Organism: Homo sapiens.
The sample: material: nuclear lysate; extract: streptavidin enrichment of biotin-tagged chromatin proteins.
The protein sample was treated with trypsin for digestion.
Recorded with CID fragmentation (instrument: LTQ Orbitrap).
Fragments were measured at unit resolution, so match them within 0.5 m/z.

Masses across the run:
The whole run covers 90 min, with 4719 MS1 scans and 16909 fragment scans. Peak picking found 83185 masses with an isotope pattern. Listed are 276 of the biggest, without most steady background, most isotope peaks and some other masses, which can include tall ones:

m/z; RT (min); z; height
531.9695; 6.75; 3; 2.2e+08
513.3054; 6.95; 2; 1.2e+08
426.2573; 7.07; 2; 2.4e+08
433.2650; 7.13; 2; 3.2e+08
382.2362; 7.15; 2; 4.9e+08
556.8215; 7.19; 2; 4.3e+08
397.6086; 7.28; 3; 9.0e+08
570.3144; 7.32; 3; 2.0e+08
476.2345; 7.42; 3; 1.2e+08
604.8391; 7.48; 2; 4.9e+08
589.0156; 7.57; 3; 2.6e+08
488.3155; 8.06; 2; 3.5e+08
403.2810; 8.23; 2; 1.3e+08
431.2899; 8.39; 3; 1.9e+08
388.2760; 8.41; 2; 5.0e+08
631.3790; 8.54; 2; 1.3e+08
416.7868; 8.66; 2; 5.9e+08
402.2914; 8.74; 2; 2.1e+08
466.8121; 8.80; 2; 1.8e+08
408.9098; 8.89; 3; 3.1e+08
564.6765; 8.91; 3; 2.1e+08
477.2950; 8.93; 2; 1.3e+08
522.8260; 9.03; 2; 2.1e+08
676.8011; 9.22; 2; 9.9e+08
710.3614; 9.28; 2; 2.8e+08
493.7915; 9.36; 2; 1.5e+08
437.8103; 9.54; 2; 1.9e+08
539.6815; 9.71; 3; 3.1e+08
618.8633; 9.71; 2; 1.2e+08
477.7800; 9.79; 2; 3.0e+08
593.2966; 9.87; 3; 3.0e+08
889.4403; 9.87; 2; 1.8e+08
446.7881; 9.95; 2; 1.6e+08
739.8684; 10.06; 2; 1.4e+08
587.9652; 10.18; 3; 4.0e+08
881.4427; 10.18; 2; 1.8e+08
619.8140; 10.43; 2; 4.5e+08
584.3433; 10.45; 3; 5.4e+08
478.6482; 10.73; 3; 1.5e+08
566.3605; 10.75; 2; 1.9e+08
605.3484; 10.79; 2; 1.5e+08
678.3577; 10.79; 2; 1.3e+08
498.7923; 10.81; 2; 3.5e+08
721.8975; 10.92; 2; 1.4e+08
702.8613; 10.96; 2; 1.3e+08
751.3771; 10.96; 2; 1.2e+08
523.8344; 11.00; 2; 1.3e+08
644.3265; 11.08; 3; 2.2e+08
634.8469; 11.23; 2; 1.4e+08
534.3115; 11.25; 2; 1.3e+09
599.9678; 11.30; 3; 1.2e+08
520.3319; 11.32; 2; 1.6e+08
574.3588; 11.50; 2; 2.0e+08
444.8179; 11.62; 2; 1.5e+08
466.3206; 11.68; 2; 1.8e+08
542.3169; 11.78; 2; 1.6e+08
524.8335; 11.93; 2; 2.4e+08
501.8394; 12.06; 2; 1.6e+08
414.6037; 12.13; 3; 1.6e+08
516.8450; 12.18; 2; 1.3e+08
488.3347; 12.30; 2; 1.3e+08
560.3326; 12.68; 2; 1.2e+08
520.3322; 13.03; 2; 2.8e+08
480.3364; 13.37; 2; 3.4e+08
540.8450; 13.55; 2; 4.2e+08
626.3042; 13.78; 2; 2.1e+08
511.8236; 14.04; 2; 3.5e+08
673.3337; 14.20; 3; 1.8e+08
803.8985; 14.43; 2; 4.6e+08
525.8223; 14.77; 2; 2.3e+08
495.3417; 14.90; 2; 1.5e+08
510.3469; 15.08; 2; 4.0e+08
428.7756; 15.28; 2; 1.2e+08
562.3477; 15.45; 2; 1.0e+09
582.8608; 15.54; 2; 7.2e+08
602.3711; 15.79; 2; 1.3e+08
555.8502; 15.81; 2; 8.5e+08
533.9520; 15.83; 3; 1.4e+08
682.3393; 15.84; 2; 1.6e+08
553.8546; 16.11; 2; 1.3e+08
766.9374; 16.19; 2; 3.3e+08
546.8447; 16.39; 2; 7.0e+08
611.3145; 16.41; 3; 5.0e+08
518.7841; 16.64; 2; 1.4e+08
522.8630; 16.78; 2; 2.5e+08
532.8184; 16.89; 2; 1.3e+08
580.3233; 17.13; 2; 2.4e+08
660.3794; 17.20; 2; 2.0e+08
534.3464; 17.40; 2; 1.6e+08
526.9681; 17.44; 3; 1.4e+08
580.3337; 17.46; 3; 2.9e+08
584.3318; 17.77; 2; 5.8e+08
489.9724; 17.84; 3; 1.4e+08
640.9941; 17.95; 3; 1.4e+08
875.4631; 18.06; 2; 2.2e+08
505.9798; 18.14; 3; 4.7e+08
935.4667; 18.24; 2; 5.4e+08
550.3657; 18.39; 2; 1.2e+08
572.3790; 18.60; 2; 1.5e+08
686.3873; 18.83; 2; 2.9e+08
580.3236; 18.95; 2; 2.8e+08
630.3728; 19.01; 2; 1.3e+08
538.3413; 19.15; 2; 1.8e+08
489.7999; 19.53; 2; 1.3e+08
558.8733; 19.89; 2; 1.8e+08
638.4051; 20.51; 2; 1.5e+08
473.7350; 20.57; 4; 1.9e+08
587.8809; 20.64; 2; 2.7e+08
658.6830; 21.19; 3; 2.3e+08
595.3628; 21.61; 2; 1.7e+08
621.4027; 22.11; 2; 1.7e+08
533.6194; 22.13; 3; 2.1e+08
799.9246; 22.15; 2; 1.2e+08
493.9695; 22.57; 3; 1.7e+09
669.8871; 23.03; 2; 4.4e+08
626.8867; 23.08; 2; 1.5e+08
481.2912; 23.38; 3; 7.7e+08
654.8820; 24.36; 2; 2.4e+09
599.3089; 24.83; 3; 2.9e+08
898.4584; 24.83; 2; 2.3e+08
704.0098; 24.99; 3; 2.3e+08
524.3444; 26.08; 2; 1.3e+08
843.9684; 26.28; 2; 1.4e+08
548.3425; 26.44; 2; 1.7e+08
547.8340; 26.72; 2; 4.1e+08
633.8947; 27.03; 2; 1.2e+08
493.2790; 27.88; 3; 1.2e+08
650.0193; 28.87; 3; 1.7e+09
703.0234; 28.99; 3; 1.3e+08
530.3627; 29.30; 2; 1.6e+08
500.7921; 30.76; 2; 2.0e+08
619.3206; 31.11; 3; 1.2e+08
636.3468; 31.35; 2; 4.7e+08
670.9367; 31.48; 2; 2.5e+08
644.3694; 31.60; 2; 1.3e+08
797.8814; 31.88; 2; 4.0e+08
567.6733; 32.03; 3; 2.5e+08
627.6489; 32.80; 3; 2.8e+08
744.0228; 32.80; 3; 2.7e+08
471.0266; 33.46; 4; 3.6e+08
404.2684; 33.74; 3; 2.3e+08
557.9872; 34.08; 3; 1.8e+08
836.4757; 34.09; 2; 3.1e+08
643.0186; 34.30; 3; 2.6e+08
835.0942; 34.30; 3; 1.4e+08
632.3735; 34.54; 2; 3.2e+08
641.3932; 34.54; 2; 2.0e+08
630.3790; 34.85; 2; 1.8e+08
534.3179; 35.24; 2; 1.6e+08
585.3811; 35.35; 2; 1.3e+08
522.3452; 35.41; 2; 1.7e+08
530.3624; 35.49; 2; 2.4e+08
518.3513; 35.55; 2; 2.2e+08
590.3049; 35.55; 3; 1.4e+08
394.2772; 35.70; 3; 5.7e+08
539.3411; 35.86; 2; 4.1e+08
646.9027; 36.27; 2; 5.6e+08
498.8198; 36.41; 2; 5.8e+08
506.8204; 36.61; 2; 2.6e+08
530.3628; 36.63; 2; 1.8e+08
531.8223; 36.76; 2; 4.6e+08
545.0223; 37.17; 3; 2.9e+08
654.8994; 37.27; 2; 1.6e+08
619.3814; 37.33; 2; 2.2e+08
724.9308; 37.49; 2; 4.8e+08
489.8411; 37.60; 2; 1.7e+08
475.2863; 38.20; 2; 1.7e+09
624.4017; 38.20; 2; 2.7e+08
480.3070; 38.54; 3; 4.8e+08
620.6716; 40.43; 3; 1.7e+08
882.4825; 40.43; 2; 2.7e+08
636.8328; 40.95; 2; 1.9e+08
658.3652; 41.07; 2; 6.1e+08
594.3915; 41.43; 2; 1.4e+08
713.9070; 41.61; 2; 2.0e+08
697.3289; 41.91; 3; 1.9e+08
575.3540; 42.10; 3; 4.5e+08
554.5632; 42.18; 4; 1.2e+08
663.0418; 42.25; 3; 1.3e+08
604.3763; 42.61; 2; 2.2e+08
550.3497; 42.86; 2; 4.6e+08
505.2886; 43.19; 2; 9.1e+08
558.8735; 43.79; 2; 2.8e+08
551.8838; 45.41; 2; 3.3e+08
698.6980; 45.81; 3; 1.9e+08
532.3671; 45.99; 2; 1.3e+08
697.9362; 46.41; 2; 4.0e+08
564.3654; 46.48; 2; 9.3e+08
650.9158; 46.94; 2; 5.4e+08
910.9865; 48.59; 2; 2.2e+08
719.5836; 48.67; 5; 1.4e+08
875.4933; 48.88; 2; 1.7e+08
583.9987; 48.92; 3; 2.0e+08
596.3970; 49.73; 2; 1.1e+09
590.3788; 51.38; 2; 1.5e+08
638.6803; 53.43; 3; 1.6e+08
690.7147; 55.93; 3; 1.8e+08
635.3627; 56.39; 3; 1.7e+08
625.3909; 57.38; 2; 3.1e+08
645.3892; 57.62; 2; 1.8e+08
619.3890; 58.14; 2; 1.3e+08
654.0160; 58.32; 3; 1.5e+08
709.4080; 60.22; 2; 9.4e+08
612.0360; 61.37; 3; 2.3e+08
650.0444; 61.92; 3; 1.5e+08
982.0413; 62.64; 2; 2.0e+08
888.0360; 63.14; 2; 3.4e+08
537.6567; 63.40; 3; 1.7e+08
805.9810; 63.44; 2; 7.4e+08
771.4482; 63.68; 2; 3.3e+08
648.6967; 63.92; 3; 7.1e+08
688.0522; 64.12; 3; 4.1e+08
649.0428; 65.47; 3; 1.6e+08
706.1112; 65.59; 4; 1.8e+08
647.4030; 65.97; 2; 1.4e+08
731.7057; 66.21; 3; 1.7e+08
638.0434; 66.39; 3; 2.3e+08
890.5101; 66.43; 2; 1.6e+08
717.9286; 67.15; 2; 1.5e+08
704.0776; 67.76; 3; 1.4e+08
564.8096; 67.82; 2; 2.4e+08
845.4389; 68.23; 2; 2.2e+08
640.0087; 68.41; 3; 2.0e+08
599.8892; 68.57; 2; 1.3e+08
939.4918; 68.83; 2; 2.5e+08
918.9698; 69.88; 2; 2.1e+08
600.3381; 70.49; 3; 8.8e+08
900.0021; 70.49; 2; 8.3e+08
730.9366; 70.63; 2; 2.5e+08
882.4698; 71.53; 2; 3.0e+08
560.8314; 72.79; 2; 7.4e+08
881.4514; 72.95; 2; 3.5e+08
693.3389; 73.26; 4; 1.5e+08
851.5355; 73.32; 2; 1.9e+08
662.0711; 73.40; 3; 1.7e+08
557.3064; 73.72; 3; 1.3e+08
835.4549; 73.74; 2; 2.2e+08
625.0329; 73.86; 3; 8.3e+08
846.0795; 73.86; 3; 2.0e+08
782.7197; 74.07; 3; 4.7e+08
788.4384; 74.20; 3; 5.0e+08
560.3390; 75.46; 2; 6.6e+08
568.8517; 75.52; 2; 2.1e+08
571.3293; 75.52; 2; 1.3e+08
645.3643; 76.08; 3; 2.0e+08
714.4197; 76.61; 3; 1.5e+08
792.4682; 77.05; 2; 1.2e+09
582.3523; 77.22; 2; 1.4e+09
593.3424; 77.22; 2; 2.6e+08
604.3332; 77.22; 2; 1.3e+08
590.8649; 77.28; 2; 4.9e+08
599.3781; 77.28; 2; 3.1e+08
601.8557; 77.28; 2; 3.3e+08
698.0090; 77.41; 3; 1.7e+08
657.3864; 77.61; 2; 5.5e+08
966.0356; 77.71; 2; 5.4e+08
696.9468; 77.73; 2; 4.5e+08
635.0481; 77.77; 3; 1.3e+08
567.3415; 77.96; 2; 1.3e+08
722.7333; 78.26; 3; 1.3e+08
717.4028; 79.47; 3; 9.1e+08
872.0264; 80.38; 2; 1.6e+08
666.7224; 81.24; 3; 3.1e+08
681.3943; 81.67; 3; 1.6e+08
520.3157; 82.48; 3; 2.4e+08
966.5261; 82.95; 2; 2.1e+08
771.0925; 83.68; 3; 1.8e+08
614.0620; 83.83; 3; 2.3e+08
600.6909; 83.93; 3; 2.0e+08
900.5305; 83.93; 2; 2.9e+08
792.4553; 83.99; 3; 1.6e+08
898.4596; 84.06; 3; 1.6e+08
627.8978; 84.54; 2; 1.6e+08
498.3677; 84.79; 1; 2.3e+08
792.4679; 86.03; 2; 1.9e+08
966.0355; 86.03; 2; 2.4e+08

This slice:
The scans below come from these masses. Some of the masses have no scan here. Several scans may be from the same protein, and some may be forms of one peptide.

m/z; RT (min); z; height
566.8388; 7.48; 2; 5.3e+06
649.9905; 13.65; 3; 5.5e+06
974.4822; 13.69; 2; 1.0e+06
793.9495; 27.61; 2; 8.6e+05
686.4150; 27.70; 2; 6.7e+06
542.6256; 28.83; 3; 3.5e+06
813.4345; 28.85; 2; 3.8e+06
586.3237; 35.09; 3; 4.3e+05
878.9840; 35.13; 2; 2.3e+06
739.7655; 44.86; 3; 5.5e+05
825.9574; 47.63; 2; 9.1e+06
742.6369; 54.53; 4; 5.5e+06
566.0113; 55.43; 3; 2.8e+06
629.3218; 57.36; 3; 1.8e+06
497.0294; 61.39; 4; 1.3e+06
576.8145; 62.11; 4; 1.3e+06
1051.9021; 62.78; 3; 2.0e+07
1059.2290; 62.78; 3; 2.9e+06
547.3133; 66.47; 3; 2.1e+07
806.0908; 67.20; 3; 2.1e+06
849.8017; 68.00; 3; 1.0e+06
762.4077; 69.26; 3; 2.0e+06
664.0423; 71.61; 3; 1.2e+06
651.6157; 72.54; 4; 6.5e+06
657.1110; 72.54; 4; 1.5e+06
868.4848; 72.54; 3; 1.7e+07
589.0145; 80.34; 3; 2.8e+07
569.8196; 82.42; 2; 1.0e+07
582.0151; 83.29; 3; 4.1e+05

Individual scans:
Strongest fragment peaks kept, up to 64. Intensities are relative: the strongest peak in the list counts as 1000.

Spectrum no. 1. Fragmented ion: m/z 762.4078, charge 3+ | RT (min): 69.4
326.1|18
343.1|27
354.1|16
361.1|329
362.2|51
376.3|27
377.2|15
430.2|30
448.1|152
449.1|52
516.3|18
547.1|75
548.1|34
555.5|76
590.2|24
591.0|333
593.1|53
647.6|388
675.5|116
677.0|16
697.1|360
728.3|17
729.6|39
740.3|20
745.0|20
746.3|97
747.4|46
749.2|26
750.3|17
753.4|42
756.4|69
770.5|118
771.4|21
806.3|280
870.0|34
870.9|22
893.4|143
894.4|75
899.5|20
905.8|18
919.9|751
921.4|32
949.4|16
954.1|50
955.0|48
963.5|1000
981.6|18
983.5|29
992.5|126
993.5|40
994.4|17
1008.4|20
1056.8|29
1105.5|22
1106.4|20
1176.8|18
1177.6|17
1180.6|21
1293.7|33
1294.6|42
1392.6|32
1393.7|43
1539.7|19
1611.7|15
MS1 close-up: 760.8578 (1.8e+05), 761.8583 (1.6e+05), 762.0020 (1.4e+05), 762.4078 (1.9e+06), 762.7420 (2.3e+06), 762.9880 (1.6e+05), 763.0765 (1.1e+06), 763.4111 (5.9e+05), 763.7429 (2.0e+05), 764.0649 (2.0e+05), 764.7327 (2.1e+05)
First choice: [TMT6plex]-SLYYPQQAIVFAQVSGER, 0.99
Labelled peaks: 343.1 y3-H2O | 361.1 y3 | 362.2 y3 M+1 | 448.1 y4 | 449.1 y4 M+1 | 547.1 y5 | 548.1 y5 M+1 | 591.0 b8 2+ | 593.1 b3 | 647.6 b9 2+ | 675.5 y6 | 697.1 b10 2+ | 746.3 y7 | 747.4 y7 M+1 | 770.5 b11 2+ | 806.3 b12 2+ | 870.0 b13 2+ | 893.4 y8 | 894.4 y8 M+1 | 919.9 b14 2+ | 954.1 b15-H2O 2+ | 963.5 b15 2+ or b6-H2O | 992.5 y9 | 993.5 y9 M+1 | 1105.5 y10 | 1106.4 y10 M+1 | 1180.6 b8 | 1293.7 b9 | 1392.6 b10 | 1539.7 b11

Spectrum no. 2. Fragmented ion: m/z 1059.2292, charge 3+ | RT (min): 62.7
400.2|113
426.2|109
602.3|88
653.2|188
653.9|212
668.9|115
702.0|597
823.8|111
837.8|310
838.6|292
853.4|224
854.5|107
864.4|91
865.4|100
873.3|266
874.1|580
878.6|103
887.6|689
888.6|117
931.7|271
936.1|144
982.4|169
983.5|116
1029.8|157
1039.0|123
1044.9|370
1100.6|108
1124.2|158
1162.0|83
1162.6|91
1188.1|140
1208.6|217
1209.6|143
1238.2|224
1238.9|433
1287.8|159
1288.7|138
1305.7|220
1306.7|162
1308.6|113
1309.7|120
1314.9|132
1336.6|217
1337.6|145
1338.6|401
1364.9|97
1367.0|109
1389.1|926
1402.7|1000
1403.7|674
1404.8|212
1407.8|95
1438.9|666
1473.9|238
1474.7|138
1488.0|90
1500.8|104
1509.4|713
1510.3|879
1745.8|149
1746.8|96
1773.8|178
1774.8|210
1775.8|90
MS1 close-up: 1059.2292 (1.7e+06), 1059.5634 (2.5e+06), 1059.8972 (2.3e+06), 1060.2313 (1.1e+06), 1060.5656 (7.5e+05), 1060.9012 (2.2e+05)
First choice: no peptide assigned

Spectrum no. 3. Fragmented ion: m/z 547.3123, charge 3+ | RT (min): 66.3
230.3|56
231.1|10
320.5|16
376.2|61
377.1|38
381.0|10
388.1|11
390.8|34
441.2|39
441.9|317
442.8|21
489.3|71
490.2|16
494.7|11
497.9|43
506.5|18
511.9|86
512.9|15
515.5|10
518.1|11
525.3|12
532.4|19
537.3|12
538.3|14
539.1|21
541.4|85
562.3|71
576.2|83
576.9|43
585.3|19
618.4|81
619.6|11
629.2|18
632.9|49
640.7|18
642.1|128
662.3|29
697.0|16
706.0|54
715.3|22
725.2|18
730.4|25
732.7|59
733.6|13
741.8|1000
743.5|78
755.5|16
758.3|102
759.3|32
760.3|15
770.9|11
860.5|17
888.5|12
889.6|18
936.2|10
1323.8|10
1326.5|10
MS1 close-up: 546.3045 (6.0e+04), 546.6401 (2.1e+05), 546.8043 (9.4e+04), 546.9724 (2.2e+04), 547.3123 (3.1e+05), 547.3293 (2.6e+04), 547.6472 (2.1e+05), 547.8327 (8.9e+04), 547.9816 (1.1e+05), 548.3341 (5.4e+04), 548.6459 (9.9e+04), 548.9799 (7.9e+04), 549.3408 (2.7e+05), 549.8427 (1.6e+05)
First choice: [TMT6plex]-EMYNDLLRK[TMT6plex], 0.45
Labelled peaks: 376.2 y1 | 441.9 b5 2+ | 489.3 b6-H2O 2+ | 541.4 precursor-H2O 3+ | 576.2 y7 2+ | 758.3 y4 | 759.3 y4 M+1

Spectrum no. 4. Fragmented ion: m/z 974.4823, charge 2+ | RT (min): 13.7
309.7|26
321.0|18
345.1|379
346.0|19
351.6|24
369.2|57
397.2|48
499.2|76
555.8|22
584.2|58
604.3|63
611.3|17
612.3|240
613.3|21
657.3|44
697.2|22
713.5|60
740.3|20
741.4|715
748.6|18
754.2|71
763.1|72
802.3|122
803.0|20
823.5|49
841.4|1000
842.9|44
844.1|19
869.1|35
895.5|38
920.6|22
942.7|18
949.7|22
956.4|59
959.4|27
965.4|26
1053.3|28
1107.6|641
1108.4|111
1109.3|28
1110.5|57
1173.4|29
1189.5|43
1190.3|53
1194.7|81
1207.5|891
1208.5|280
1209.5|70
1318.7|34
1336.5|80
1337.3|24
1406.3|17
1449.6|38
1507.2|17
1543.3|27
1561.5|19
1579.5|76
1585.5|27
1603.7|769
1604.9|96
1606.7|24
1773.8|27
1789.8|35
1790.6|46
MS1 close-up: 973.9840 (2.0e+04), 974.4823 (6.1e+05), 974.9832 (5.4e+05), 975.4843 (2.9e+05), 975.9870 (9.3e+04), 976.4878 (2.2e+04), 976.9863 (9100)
First choice: [TMT6plex]-DPGLEPGPDSPGGSSPPR, 0.99
Labelled peaks: 345.1 b1 | 369.2 y3 | 499.2 b3 | 555.8 y12 2+ | 584.2 a4 | 604.3 y13 2+ | 612.3 b4 | 613.3 b4 M+1 | 657.3 y7 | 741.4 b5 | 802.3 y17 2+ | 823.5 y9-H2O | 841.4 y9 | 895.5 b7 | 956.4 y10 | 965.4 precursor-H2O 2+ | 1053.3 y11 | 1107.6 b9 | 1108.4 b9 M+1 | 1110.5 y12 | 1189.5 y13-H2O | 1194.7 b10 | 1207.5 y13 | 1208.5 y13 M+1 | 1336.5 y14 | 1449.6 y15 | 1603.7 y17 | 1604.9 y17 M+1 | 1773.8 b17

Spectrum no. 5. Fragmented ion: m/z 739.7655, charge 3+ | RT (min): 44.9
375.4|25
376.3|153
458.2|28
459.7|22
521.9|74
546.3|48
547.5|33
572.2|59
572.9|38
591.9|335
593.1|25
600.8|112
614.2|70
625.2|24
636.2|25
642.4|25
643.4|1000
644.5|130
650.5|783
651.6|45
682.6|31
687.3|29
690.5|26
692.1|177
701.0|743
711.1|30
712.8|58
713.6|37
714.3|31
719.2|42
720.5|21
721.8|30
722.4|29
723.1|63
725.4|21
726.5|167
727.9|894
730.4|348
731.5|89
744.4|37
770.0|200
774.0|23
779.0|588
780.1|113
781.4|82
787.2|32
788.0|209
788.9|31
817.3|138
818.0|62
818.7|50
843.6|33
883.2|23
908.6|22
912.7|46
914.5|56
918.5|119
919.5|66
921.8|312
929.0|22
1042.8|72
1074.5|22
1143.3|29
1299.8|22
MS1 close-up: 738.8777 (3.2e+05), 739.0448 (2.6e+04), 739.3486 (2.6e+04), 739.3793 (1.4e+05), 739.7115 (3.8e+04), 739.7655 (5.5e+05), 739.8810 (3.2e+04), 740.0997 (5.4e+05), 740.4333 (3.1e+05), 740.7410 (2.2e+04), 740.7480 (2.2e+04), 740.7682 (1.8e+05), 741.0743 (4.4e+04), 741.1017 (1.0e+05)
First choice: [TMT6plex]-SAIITQAGATGVTSSPGIK[TMT6plex], 0.99
Labelled peaks: 376.3 y1 | 521.9 b9 2+ | 546.3 y3 | 591.9 b11-H2O 2+ | 600.8 b11 2+ | 614.2 b4 | 643.4 y4 | 644.5 y4 M+1 | 650.5 b12 2+ | 692.1 b13-H2O 2+ | 701.0 b13 2+ | 730.4 y5 | 731.5 y5 M+1 | 744.4 b14 2+ | 779.0 b15-H2O 2+ | 788.0 b15 2+ | 817.3 y6 | 843.6 b6 | 914.5 b7 | 918.5 y7 | 919.5 y7 M+1 | 921.8 b18 2+ | 1042.8 b9 | 1074.5 y9 | 1299.8 b12

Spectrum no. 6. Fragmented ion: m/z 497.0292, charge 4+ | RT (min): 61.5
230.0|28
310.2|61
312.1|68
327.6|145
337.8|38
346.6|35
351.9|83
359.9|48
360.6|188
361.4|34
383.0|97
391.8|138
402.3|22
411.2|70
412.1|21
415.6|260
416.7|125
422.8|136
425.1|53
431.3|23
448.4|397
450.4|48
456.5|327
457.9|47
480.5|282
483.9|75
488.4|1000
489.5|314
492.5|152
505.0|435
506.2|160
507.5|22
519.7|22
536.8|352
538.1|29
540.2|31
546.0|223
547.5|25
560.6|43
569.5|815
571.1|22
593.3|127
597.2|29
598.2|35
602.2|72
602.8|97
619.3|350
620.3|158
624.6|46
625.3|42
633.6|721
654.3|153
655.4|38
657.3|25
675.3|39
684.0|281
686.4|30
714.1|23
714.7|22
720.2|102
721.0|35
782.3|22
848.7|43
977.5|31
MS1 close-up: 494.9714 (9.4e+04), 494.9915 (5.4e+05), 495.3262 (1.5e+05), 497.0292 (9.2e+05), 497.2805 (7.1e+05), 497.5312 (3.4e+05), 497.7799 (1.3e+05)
First choice: [TMT6plex]-YLLTQELLQGGEVHR, 0.99
Labelled peaks: 312.1 y2 | 327.6 y6 2+ | 360.6 b4 2+ | 391.8 y7 2+ | 411.2 y3 | 412.1 y3 M+1 | 422.8 y11 3+ | 448.4 y8 2+ | 456.5 y12 3+ | 492.5 precursor-H2O 4+ | 505.0 y9 2+ | 506.2 b2 | 536.8 b7-H2O 2+ | 540.2 y4 | 546.0 b7 2+ | 569.5 y10 2+ | 593.3 b8-H2O 2+ | 597.2 y5 | 602.8 b8 2+ | 619.3 b3 | 620.3 b3 M+1 | 633.6 y11 2+ | 654.3 y6 | 655.4 y6 M+1 | 684.0 y12 2+ | 720.2 b4 | 782.3 y7 | 977.5 b6

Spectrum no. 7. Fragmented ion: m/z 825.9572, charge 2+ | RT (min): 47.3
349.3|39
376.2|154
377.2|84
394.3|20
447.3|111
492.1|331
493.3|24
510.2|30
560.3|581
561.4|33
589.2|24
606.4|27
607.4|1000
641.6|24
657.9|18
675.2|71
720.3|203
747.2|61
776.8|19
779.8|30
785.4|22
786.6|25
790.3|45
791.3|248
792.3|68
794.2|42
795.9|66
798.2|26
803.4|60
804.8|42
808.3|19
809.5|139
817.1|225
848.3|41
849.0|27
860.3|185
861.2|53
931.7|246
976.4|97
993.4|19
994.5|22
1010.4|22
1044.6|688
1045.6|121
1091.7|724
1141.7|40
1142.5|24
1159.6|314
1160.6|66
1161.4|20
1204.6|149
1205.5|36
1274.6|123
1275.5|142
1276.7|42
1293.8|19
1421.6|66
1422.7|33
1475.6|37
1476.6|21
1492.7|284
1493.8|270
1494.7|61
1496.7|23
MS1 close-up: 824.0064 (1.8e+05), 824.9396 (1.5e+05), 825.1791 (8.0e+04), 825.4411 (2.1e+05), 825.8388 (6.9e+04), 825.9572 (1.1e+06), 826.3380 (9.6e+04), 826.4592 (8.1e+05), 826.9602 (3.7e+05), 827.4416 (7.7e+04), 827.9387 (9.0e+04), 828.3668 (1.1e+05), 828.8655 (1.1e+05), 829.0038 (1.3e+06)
First choice: [TMT6plex]-FDDIAGQDLAK[TMT6plex], 0.99
Labelled peaks: 349.3 a1 | 376.2 y1 | 377.2 b1 | 447.3 y2 | 492.1 b2 | 493.3 b2 M+1 | 560.3 y3 | 561.4 y3 M+1 | 589.2 b3-H2O | 607.4 b3 | 720.3 b4 | 785.4 y5-H2O | 791.3 b5 | 792.3 b5 M+1 | 803.4 y5 | 817.1 precursor-H2O 2+ | 848.3 b6 | 860.3 y6 | 861.2 y6 M+1 | 976.4 b7 | 1044.6 y8 | 1045.6 y8 M+1 | 1141.7 y9-H2O | 1159.6 y9 | 1160.6 y9 M+1 | 1204.6 b9 | 1205.5 b9 M+1 | 1274.6 y10 | 1275.5 b10 | 1276.7 b10 M+1

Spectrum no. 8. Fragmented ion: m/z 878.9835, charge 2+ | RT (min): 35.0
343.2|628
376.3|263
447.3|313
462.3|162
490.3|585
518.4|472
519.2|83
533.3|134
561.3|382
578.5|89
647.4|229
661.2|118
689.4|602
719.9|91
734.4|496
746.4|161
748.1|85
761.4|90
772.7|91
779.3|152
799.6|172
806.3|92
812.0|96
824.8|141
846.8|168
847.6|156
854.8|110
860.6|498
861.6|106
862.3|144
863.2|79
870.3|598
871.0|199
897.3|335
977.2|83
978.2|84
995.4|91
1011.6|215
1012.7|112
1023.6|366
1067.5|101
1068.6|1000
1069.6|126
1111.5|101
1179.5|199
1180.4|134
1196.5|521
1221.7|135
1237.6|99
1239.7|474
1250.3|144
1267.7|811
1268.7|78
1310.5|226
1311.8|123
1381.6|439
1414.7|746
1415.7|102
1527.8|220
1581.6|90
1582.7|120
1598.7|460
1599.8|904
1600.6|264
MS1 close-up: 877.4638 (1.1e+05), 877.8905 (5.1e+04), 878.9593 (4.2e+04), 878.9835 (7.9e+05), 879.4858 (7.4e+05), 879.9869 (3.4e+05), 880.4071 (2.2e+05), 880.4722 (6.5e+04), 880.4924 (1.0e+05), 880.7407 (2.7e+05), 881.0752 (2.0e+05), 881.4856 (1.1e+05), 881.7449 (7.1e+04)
First choice: [TMT6plex]-LFAQGNYSEAAK[TMT6plex], 0.99
Labelled peaks: 343.2 b1 | 376.3 y1 | 447.3 y2 | 462.3 a2 | 490.3 b2 | 518.4 y3 | 519.2 y3 M+1 | 533.3 a3 | 561.3 b3 | 647.4 y4 | 689.4 b4 | 734.4 y5 | 746.4 b5 | 860.6 b6 | 861.6 b6 M+1 | 870.3 precursor-H2O 2+ | 897.3 y6 | 1011.6 y7 | 1012.7 y7 M+1 | 1023.6 b7 | 1068.6 y8 | 1069.6 y8 M+1 | 1196.5 y9 | 1239.7 b9 | 1267.7 y10 | 1268.7 y10 M+1 | 1310.5 b10 | 1381.6 b11 | 1414.7 y11 | 1415.7 y11 M+1

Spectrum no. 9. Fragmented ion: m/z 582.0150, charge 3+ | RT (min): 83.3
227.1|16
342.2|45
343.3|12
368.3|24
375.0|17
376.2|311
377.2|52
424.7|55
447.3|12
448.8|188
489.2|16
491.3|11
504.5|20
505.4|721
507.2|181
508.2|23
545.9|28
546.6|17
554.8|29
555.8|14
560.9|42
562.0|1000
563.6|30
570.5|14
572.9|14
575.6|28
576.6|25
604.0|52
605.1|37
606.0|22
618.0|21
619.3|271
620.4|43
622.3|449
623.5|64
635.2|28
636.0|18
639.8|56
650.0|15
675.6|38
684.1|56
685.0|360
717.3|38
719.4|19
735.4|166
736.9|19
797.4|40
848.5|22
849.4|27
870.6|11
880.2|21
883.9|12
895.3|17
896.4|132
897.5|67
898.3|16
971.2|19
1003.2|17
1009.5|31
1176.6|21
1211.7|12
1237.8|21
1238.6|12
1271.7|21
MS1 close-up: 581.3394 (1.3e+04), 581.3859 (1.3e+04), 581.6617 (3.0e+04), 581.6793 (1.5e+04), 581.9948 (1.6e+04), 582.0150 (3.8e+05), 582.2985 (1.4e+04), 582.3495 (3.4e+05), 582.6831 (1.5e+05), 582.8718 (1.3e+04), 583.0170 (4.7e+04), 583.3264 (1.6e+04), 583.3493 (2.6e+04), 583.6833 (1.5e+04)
First choice: [TMT6plex]-IPDQ[Deamidated]LVILDMK[TMT6plex], 0.95
Labelled peaks: 368.3 y4 2+ | 376.2 y1 | 377.2 y1 M+1 | 424.7 y5 2+ | 448.8 b6 2+ | 505.4 b7 2+ | 507.2 y2 | 508.2 y2 M+1 | 562.0 b8 2+ | 619.3 b9 2+ | 622.3 y3 | 685.0 b10 2+ | 717.3 y4-H2O | 735.4 y4 | 797.4 b5 | 848.5 y5 | 896.4 b6 | 897.5 b6 M+1 | 1009.5 b7 | 1237.8 b9 | 1238.6 b9 M+1

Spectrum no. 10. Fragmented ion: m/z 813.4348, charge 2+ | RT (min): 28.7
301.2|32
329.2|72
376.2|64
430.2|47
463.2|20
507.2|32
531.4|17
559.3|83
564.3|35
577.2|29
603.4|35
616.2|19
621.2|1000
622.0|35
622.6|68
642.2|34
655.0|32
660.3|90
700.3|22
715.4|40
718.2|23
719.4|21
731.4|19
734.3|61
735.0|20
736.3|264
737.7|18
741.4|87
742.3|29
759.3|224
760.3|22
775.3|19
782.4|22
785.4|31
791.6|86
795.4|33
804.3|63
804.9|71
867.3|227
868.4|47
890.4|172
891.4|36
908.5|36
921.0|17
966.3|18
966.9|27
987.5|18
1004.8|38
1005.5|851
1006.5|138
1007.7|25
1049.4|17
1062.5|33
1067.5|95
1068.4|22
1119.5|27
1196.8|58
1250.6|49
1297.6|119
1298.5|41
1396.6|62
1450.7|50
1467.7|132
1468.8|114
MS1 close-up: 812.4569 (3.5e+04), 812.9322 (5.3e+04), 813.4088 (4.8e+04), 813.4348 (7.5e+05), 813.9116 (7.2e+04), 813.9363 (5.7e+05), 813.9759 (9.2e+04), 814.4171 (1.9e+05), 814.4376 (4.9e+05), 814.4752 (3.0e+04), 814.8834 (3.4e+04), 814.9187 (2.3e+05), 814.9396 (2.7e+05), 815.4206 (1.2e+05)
First choice: [TMT6plex]-VTETVMN[Deamidated]GGMK[TMT6plex], 0.99
Labelled peaks: 301.2 a1 | 329.2 b1 | 376.2 y1 | 430.2 b2 | 507.2 y2 | 559.3 b3 | 564.3 y3 | 603.4 y4-H2O | 621.2 y4 | 642.2 b4-H2O | 660.3 b4 | 736.3 y5 | 741.4 b5-H2O | 742.3 b5-H2O M+1 | 759.3 b5 | 760.3 b5 M+1 | 867.3 y6 | 868.4 y6 M+1 | 890.4 b6 | 891.4 b6 M+1 | 987.5 b7-H2O | 1005.5 b7 | 1006.5 b7 M+1 | 1062.5 b8 | 1067.5 y8 | 1068.4 y8 M+1 | 1119.5 b9 | 1250.6 b10 | 1297.6 y10 | 1298.5 y10 M+1

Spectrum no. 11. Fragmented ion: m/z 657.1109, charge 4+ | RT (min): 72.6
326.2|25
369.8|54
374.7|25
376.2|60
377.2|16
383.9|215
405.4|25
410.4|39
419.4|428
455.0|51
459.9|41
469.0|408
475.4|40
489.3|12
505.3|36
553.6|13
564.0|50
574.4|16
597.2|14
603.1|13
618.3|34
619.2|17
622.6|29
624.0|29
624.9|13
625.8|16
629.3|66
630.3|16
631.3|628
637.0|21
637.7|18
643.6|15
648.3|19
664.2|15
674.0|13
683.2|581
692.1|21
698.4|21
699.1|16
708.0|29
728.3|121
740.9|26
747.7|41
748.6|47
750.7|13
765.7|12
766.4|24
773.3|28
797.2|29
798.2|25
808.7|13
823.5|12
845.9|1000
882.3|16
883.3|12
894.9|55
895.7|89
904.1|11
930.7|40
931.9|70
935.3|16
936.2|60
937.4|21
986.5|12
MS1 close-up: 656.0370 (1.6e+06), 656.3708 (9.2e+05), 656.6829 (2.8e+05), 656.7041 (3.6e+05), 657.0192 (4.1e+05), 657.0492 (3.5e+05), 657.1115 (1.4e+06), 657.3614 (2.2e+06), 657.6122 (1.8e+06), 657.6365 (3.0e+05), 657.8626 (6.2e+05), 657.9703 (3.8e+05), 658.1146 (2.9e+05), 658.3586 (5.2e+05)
First choice: [TMT6plex]-AVGGDHAVPLDPGQLETVLEK[TMT6plex] + a sodium ion in place of a proton (+21.982 Da) (site open), 0.90
Labelled peaks: 376.2 y1 | 377.2 y1 M+1 | 383.9 b6 2+ | 419.4 b7 2+ | 469.0 b8 2+ | 505.3 y2 | 618.3 y3 | 619.2 y3 M+1 | 629.3 b5 | 630.3 b5 M+1 | 631.3 b11 2+ | 683.2 y10 2+ | 766.4 b6 | 845.9 y13 2+ | 895.7 b16-H2O 2+ or b16-NH3 2+ | 930.7 y15 2+

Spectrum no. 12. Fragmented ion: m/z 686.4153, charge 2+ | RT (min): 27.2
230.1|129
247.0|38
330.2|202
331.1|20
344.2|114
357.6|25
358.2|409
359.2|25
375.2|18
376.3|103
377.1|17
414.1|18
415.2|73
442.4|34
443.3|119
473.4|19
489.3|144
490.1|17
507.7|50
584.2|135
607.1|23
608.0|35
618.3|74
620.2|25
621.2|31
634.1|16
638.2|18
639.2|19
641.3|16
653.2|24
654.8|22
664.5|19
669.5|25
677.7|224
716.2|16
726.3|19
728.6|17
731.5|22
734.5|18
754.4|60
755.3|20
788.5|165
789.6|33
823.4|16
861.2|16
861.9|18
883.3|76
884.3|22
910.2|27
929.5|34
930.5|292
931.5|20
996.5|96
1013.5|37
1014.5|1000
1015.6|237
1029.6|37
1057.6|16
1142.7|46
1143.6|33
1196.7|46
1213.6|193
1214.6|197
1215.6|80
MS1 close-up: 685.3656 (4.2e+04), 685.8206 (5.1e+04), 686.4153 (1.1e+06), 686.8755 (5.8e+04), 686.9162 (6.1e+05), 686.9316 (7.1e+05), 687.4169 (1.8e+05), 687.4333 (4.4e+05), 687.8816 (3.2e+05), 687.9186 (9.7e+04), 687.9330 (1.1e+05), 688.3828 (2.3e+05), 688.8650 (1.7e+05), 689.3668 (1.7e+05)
First choice: [TMT6plex]-QPEGLELK[TMT6plex], 0.99
Labelled peaks: 330.2 a1 | 358.2 b1 | 376.3 y1 | 489.3 y2 | 490.1 y2 M+1 | 507.7 y7 2+ | 584.2 b3 | 618.3 y3 | 641.3 b4 | 677.7 precursor-H2O 2+ | 731.5 y4 | 754.4 b5 | 755.3 b5 M+1 | 788.5 y5 | 789.6 y5 M+1 | 883.3 b6 | 884.3 b6 M+1 | 996.5 b7 | 1014.5 y7 | 1015.6 y7 M+1

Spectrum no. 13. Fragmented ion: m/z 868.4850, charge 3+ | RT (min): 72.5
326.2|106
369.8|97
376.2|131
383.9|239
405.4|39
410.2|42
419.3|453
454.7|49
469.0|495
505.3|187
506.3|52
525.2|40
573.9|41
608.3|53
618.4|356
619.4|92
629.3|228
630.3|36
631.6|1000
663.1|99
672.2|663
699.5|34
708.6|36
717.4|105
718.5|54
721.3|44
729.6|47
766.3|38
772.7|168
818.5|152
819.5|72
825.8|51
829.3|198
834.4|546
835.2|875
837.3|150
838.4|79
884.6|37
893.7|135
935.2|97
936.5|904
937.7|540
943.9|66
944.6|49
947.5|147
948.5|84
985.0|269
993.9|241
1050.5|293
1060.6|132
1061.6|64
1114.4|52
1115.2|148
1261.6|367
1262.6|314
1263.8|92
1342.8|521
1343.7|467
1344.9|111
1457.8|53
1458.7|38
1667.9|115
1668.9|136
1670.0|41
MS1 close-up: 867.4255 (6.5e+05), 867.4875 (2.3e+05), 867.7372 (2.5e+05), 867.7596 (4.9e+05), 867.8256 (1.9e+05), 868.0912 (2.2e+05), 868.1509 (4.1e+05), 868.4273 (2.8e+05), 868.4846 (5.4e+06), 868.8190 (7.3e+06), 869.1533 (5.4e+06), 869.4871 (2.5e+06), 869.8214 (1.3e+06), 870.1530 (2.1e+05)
Relative to scan 11, this peptide measures about 21.98 Da lighter. The peaks in common include that scan's b6, b6 2+, b7 2+, b8 2+, b11 2+, y1, y2 and y3. Moved by the same mass, divided by the ion's charge: scan 11's y10 2+ to 672.2, y13 2+ to 834.4.
First choice: [TMT6plex]-AVGGDHAVPLDPGQLETVLEK[TMT6plex], 0.99
Labelled peaks: 376.2 y1 | 383.9 b6 2+ | 419.3 b7 2+ | 469.0 b8 2+ | 505.3 y2 | 506.3 y2 M+1 | 573.9 b10 2+ | 618.4 y3 | 619.4 y3 M+1 | 629.3 b5 | 630.3 b5 M+1 | 631.6 b11 2+ | 672.2 y10 2+ | 708.6 b13 2+ | 717.4 y4 | 718.5 y4 M+1 | 766.3 b6 | 772.7 b14 2+ | 818.5 y5 | 829.3 b15 2+ | 834.4 y13 2+ | 837.3 b7 | 838.4 b7 M+1 | 893.7 b16 2+ | 935.2 b17-H2O 2+ | 936.5 b8 | 943.9 b17 2+ | 947.5 y6 | 948.5 y6 M+1 | 985.0 b18-NH3 2+ or b18-H2O 2+ | 993.9 b18 2+ | 1050.5 b19 2+ | 1060.6 y7 | 1061.6 y7 M+1 | 1114.4 b20 2+ | 1261.6 b11 | 1262.6 b11 M+1 | 1342.8 y10 | 1343.7 y10 M+1 | 1457.8 y11 | 1458.7 y11 M+1 | 1667.9 y13 | 1668.9 y13 M+1

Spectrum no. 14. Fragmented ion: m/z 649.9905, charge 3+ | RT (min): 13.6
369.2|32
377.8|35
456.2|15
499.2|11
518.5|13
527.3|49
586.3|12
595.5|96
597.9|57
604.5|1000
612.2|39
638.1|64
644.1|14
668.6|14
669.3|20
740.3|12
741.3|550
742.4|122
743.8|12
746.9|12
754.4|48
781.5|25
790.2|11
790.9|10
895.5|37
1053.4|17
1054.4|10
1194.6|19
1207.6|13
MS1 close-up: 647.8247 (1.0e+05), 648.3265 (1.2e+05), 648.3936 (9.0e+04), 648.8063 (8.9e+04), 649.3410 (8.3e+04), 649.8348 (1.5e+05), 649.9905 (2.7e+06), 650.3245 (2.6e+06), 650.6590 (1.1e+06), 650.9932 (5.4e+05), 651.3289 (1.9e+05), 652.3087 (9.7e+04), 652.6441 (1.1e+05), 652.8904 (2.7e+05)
The same neutral mass as scan 4, at another charge and at about the same time. Recurring here: scan 4's b3, b4, b5, b7, b10, y3, y13 and y13 2+.
First choice: [TMT6plex]-DPGLEPGPDSPGGSSPPR, 0.90
Labelled peaks: 369.2 y3 | 377.8 y8 2+ | 499.2 b3 | 527.3 y11 2+ | 595.5 y13-H2O 2+ | 597.9 b10 2+ | 604.5 y13 2+ | 612.2 b4 | 741.3 b5 | 742.4 b5 M+1 | 754.4 y8 | 781.5 b15-H2O 2+ | 895.5 b7 | 1194.6 b10 | 1207.6 y13

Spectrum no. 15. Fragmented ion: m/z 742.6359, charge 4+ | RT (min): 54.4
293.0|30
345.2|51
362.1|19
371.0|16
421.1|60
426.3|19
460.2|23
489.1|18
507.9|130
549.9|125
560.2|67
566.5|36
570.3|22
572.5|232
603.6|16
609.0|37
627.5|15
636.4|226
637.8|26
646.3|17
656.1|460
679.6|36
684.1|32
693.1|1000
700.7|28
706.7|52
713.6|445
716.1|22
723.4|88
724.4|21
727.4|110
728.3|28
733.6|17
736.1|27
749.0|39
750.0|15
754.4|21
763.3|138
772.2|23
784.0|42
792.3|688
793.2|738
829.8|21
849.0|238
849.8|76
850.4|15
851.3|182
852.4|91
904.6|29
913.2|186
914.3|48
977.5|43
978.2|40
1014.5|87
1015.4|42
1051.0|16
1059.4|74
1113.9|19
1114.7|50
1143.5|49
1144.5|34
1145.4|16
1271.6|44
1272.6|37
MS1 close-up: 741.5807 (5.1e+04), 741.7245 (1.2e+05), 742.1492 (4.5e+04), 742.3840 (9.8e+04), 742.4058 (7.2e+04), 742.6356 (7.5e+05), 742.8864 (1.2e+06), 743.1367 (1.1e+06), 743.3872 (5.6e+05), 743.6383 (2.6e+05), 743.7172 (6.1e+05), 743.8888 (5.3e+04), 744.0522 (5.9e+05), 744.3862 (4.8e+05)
First choice: [TMT6plex]-MQAYQYEQISADPDK[TMT6plex]PLADGIR, 0.99
Labelled peaks: 345.2 y3 | 460.2 y4 | 507.9 b6 2+ | 549.9 y8 2+ | 560.2 b3 | 572.5 b7 2+ | 636.4 b8 2+ | 656.1 y10 2+ | 693.1 b9 2+ | 713.6 y11 2+ | 723.4 b4 or y7-H2O | 763.3 b11-H2O 2+ or b11-NH3 2+ | 792.3 y13 2+ | 849.0 y14 2+ | 851.3 b5 | 852.4 b5 M+1 | 913.2 y15 2+ | 977.5 y16 2+ | 1014.5 b6 | 1015.4 b6 M+1 | 1143.5 b7 | 1144.5 b7 M+1 | 1271.6 b8 | 1272.6 b8 M+1

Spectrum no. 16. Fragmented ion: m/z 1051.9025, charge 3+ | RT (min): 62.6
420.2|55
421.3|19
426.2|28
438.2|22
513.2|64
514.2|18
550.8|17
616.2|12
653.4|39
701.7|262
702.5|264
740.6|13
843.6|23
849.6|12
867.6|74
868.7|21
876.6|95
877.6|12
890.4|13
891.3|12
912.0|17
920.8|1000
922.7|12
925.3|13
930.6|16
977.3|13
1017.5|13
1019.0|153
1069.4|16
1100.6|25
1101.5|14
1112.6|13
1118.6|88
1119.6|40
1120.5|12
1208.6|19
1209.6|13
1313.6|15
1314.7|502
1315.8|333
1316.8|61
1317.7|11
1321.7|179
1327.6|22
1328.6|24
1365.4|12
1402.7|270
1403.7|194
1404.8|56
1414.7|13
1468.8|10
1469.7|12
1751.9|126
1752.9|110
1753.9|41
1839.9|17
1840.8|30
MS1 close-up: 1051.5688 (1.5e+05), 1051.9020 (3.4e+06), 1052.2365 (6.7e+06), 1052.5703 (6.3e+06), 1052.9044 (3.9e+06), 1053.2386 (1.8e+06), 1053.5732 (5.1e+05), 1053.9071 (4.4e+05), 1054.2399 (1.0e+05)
First choice: [TMT6plex]-AVTTVTQSTPVPGPSVPPPEELQVSPGPR, 0.90
Labelled peaks: 426.2 y4 | 513.2 y5 | 514.2 y5 M+1 | 653.4 y12 2+ | 701.7 y13 2+ | 843.6 y16 2+ | 867.6 b16-H2O 2+ | 876.6 b16 2+ | 920.8 y18 2+ | 1017.5 b8 | 1019.0 y20 2+ | 1100.6 b9-H2O | 1101.5 b9-H2O M+1 | 1118.6 b9 | 1119.6 b9 M+1 | 1208.6 y11 | 1209.6 y11 M+1 | 1314.7 b11 | 1315.8 b11 M+1 | 1321.7 b24 2+ | 1327.6 y26 2+ | 1402.7 y13 | 1403.7 y13 M+1 | 1468.8 b13 | 1751.9 b16 | 1752.9 b16 M+1

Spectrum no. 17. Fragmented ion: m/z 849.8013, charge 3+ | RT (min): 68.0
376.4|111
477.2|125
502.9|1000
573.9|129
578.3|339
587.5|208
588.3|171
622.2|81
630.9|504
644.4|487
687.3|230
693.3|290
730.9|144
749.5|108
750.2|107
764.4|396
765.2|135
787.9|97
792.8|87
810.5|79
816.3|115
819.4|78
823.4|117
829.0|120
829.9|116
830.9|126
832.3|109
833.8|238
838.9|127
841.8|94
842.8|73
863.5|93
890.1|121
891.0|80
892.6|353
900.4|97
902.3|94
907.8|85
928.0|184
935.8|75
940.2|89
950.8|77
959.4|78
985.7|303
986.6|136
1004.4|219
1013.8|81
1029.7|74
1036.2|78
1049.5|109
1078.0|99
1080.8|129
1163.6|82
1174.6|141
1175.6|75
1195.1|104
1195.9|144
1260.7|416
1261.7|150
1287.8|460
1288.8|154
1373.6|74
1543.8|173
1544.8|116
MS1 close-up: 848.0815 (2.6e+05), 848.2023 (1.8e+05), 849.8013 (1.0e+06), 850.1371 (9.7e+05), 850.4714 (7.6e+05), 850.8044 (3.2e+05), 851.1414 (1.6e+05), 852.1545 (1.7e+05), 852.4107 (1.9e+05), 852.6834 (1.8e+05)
First choice: [TMT6plex]-RVWFADGILPNGEVADTTK[TMT6plex], 0.99
Labelled peaks: 376.4 y1 | 477.2 y2 | 502.9 b6 2+ | 578.3 y3 | 588.3 b8 2+ | 630.9 y10 2+ | 644.4 b9 2+ | 687.3 y11 2+ | 693.3 y4 | 750.2 b11 2+ | 764.4 y5 | 863.5 y6 | 892.6 b14 2+ | 928.0 b15 2+ | 985.7 b16 2+ | 1004.4 b6 | 1036.2 b17 2+ | 1049.5 y8 | 1078.0 b18-NH3 2+ or b18-H2O 2+ | 1163.6 y9 | 1174.6 b8 | 1175.6 b8 M+1 | 1260.7 y10 | 1261.7 y10 M+1 | 1287.8 b9 | 1288.8 b9 M+1 | 1373.6 y11 | 1543.8 y13 | 1544.8 y13 M+1

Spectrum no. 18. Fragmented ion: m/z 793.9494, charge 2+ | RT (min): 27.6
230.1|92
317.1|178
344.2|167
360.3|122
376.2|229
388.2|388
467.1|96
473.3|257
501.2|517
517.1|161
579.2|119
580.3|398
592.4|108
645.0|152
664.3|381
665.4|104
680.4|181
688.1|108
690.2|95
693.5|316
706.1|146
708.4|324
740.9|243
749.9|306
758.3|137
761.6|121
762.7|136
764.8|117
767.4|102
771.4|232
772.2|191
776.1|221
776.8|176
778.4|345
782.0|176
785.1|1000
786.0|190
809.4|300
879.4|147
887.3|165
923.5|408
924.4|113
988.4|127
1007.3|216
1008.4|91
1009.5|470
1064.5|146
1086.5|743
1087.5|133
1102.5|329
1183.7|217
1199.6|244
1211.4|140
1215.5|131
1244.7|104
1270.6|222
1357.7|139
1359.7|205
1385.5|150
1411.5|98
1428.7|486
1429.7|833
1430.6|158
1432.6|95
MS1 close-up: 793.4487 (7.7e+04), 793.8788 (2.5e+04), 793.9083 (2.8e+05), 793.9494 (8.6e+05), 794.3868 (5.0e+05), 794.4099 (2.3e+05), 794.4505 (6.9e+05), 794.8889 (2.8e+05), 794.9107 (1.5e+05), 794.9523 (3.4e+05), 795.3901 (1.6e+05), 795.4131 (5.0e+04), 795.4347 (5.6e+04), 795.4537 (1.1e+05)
First choice: [TMT6plex]-SAIYNTQGFK[TMT6plex], 0.99
Labelled peaks: 317.1 b1 | 360.3 a2 | 376.2 y1 | 388.2 b2 | 473.3 a3 | 501.2 b3 | 580.3 y3 | 664.3 b4 | 665.4 b4 M+1 | 708.4 y4 | 778.4 b5 | 785.1 precursor-H2O 2+ | 809.4 y5 | 879.4 b6 | 923.5 y6 | 924.4 y6 M+1 | 1064.5 b8 | 1086.5 y7 | 1087.5 y7 M+1 | 1199.6 y8 | 1211.4 b9 | 1270.6 y9

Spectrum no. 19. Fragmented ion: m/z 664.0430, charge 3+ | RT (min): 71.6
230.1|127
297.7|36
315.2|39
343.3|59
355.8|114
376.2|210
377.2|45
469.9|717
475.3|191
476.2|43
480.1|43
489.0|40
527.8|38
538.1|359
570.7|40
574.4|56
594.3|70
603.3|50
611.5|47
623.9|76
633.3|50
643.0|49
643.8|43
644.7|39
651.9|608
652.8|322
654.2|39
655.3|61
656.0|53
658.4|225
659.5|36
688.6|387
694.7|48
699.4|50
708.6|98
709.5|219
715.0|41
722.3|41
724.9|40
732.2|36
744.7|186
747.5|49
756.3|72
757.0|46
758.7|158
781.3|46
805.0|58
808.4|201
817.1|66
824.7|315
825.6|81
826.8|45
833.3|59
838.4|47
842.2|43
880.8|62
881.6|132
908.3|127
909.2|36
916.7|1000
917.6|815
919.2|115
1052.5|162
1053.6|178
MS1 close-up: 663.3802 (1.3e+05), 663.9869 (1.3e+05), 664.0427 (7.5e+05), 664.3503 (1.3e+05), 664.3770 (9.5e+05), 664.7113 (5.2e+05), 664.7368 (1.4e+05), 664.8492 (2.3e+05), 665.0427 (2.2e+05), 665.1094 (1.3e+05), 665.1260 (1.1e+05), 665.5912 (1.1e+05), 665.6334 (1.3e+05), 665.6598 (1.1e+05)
First choice: [TMT6plex]-LHNMIVDLDNVVK[TMT6plex], carrying a sodium ion in place of a proton (+21.982 Da) at an undetermined site, 0.90
Labelled peaks: 315.2 a1 | 343.3 b1 | 376.2 y1 | 377.2 y1 M+1 | 469.9 y6 2+ | 475.3 y2 | 476.2 y2 M+1 | 574.4 y3 | 594.3 b3 | 651.9 b9 2+ | 658.4 precursor-H2O 3+ | 688.6 y4 | 758.7 b11 2+ | 808.4 b12 2+ or y5-NH3 | 824.7 y12 2+ | 838.4 b5 | 1052.5 b7 | 1053.6 y7

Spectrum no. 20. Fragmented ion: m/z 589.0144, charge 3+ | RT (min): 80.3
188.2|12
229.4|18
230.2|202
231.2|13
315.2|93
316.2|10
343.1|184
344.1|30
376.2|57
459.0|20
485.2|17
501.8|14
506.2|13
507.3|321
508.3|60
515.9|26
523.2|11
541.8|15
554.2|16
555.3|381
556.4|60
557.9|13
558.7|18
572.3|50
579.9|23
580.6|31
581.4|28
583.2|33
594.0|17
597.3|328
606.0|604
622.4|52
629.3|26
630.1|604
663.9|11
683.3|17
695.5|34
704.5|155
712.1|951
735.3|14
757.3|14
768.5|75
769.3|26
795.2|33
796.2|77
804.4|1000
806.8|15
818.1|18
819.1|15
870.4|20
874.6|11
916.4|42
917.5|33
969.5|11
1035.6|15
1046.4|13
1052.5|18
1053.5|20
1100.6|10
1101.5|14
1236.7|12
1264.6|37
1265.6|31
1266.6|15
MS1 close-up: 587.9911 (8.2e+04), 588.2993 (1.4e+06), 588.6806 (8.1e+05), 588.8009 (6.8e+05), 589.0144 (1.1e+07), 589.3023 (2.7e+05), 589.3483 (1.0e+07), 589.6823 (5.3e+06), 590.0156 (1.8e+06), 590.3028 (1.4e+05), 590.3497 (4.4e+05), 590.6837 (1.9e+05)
Against scan 9, this peptide measures about 21.00 Da heavier. Recurring here: scan 9's y1 and y2. Moved by the same mass, divided by the ion's charge: that scan's b9 2+ to 630.1, b10 2+ to 695.5.
First choice: [TMT6plex]-IPDQLVILDMK[TMT6plex] + a sodium ion in place of a proton (+21.982 Da) (site open), 0.90
Labelled peaks: 315.2 a1 | 343.1 b1 | 376.2 y1 | 507.3 y2 | 508.3 y2 M+1 | 555.3 b3 | 556.4 b3 M+1 | 583.2 precursor-H2O 3+ | 597.3 y8-H2O 2+ or y8-NH3 2+ | 606.0 y8 2+ | 630.1 b9 2+ | 695.5 b10 2+ | 712.1 y10 2+ | 870.4 y5 | 969.5 y6

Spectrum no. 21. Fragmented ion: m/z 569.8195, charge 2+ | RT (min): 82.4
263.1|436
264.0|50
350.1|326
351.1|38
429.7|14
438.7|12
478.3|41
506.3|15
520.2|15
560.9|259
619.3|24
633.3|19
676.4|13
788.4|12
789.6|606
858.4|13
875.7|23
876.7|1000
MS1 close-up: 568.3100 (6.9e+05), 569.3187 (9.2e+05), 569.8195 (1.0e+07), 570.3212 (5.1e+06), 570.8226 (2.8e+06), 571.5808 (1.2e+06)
First choice: [TMT6plex]-EFLGLSPF, 0.99
Labelled peaks: 263.1 y2 | 350.1 y3 | 351.1 y3 M+1 | 478.3 a2 | 506.3 b2 | 560.9 precursor-H2O 2+ | 619.3 b3 | 676.4 b4 | 789.6 b5

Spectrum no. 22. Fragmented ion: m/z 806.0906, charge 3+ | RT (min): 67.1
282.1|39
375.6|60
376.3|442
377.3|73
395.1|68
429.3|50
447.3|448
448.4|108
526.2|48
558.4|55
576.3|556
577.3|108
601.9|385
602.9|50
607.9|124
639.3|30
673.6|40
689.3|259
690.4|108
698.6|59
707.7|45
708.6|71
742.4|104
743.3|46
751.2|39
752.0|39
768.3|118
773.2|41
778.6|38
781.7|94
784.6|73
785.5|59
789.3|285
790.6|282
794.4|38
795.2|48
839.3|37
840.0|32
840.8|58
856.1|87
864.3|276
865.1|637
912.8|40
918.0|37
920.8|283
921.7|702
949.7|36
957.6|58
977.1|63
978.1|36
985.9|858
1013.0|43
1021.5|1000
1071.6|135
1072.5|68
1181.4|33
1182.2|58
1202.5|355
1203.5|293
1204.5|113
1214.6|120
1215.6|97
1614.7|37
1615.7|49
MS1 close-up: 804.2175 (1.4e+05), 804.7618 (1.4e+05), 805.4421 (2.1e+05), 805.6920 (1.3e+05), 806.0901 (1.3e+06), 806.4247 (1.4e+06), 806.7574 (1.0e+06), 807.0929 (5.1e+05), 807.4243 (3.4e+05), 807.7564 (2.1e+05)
First choice: [TMT6plex]-GQMDQPANMPDSILLEAK[TMT6plex], 0.99
Labelled peaks: 376.3 y1 | 377.3 y1 M+1 | 429.3 y2-H2O | 447.3 y2 | 448.4 y2 M+1 | 558.4 y3-H2O | 576.3 y3 | 577.3 y3 M+1 | 601.9 b9 2+ | 607.9 y9 2+ | 673.6 y10 2+ | 689.3 y4 | 690.4 y4 M+1 | 707.7 b11 2+ | 742.4 b12-H2O 2+ | 751.2 b12 2+ | 789.3 b5 | 864.3 b14 2+ | 920.8 b15 2+ | 985.9 b16 2+ | 1021.5 b17 2+ | 1071.6 b8 | 1072.5 b8 M+1 | 1202.5 b9 | 1203.5 b9 M+1 | 1214.6 y9 | 1215.6 y9 M+1 | 1614.7 b13

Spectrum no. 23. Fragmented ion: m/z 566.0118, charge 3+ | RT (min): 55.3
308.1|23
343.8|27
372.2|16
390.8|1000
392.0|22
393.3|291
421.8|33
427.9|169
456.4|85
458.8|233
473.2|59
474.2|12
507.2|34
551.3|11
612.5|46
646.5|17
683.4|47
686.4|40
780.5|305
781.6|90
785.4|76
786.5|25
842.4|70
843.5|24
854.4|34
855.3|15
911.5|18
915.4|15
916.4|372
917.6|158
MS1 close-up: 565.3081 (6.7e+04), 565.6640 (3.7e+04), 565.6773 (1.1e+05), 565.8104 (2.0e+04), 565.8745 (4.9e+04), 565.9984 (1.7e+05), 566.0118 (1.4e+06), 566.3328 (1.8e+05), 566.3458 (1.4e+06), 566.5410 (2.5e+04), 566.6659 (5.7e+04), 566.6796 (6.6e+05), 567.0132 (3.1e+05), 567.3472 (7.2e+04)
First choice: [TMT6plex]-ASAQVVMPPIPK[TMT6plex], 0.99
Labelled peaks: 390.8 y5 2+ | 393.3 b6 2+ | 456.4 y6 2+ | 458.8 b7 2+ | 473.2 y2 | 474.2 y2 M+1 | 507.2 b8 2+ | 612.5 b10 2+ | 683.4 y4 | 686.4 b5 | 780.5 y5 | 781.6 y5 M+1 | 785.4 b6 | 786.5 b6 M+1 | 911.5 y6 | 916.4 b7 | 917.6 b7 M+1

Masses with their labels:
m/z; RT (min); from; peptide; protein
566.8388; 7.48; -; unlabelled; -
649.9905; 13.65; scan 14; [TMT6plex]-DPGLEPGPDSPGGSSPPR; PIEZO1
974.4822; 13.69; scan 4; [TMT6plex]-DPGLEPGPDSPGGSSPPR; PIEZO1
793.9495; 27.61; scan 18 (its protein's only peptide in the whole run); [TMT6plex]-SAIYNTQGFK[TMT6plex]; PLD1 (rests on one peptide)
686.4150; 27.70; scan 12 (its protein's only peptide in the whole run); [TMT6plex]-QPEGLELK[TMT6plex]; CAAP1 (rests on one peptide)
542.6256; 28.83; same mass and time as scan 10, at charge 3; [TMT6plex]-VTETVMN[Deamidated]GGMK[TMT6plex]; PPP6R3
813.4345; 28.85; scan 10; [TMT6plex]-VTETVMN[Deamidated]GGMK[TMT6plex]; PPP6R3
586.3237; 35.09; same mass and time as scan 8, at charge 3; [TMT6plex]-LFAQGNYSEAAK[TMT6plex]; CLTC
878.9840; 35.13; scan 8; [TMT6plex]-LFAQGNYSEAAK[TMT6plex]; CLTC
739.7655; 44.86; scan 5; [TMT6plex]-SAIITQAGATGVTSSPGIK[TMT6plex]; HCFC1
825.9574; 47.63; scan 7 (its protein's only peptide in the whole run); [TMT6plex]-FDDIAGQDLAK[TMT6plex]; SPAST (rests on one peptide)
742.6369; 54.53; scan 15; [TMT6plex]-MQAYQYEQISADPDK[TMT6plex]PLADGIR; SUPT6H
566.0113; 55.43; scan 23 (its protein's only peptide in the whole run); [TMT6plex]-ASAQVVMPPIPK[TMT6plex]; FAM78A (rests on one peptide)
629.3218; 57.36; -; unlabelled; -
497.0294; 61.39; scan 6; [TMT6plex]-YLLTQELLQGGEVHR; PIEZO1
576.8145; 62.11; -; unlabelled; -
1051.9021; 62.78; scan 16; [TMT6plex]-AVTTVTQSTPVPGPSVPPPEELQVSPGPR; HCFC1
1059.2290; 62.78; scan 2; unlabelled; -
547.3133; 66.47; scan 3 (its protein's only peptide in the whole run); [TMT6plex]-EMYNDLLRK[TMT6plex] (only a guess); SSU72L1 (or a close relative), if the peptide is right (rests on one peptide)
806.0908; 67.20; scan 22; [TMT6plex]-GQMDQPANMPDSILLEAK[TMT6plex]; POGZ
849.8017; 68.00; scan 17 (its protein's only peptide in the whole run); [TMT6plex]-RVWFADGILPNGEVADTTK[TMT6plex]; ZFYVE16 (rests on one peptide)
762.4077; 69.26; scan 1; [TMT6plex]-SLYYPQQAIVFAQVSGER; APOO
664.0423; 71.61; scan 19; [TMT6plex]-LHNMIVDLDNVVK[TMT6plex] + a sodium ion in place of a proton (+21.982 Da) (site open); IMMT
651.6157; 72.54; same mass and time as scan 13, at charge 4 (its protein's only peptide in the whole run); [TMT6plex]-AVGGDHAVPLDPGQLETVLEK[TMT6plex]; SNX11 (rests on one peptide)
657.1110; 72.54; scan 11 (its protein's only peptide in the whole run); [TMT6plex]-AVGGDHAVPLDPGQLETVLEK[TMT6plex] plus a sodium ion in place of a proton (+21.982 Da), site not determined; SNX11 (rests on one peptide)
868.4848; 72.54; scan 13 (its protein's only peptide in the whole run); [TMT6plex]-AVGGDHAVPLDPGQLETVLEK[TMT6plex]; SNX11 (rests on one peptide)
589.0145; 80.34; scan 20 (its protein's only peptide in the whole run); [TMT6plex]-IPDQLVILDMK[TMT6plex] and a sodium ion in place of a proton (+21.982 Da), position not fixed by the fragments; TMED10 (rests on one peptide)
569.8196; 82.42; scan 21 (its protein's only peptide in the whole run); [TMT6plex]-EFLGLSPF; HAUS6 (rests on one peptide)
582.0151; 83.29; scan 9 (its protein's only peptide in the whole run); [TMT6plex]-IPDQ[Deamidated]LVILDMK[TMT6plex]; TMED10 (rests on one peptide)

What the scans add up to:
- Scans 4, 6 and 14: 2 peptides of Piezo-type mechanosensitive ion channel component 1 (PIEZO1, Q92508). These scans cover residues 1382-1399 and 1548-1562 of its 2521 residues.
- Scans 5 and 16: 2 peptides of Host cell factor 1 (HCFC1, P51610). These scans cover residues 775-793 and 1483-1511 of its 2035 residues.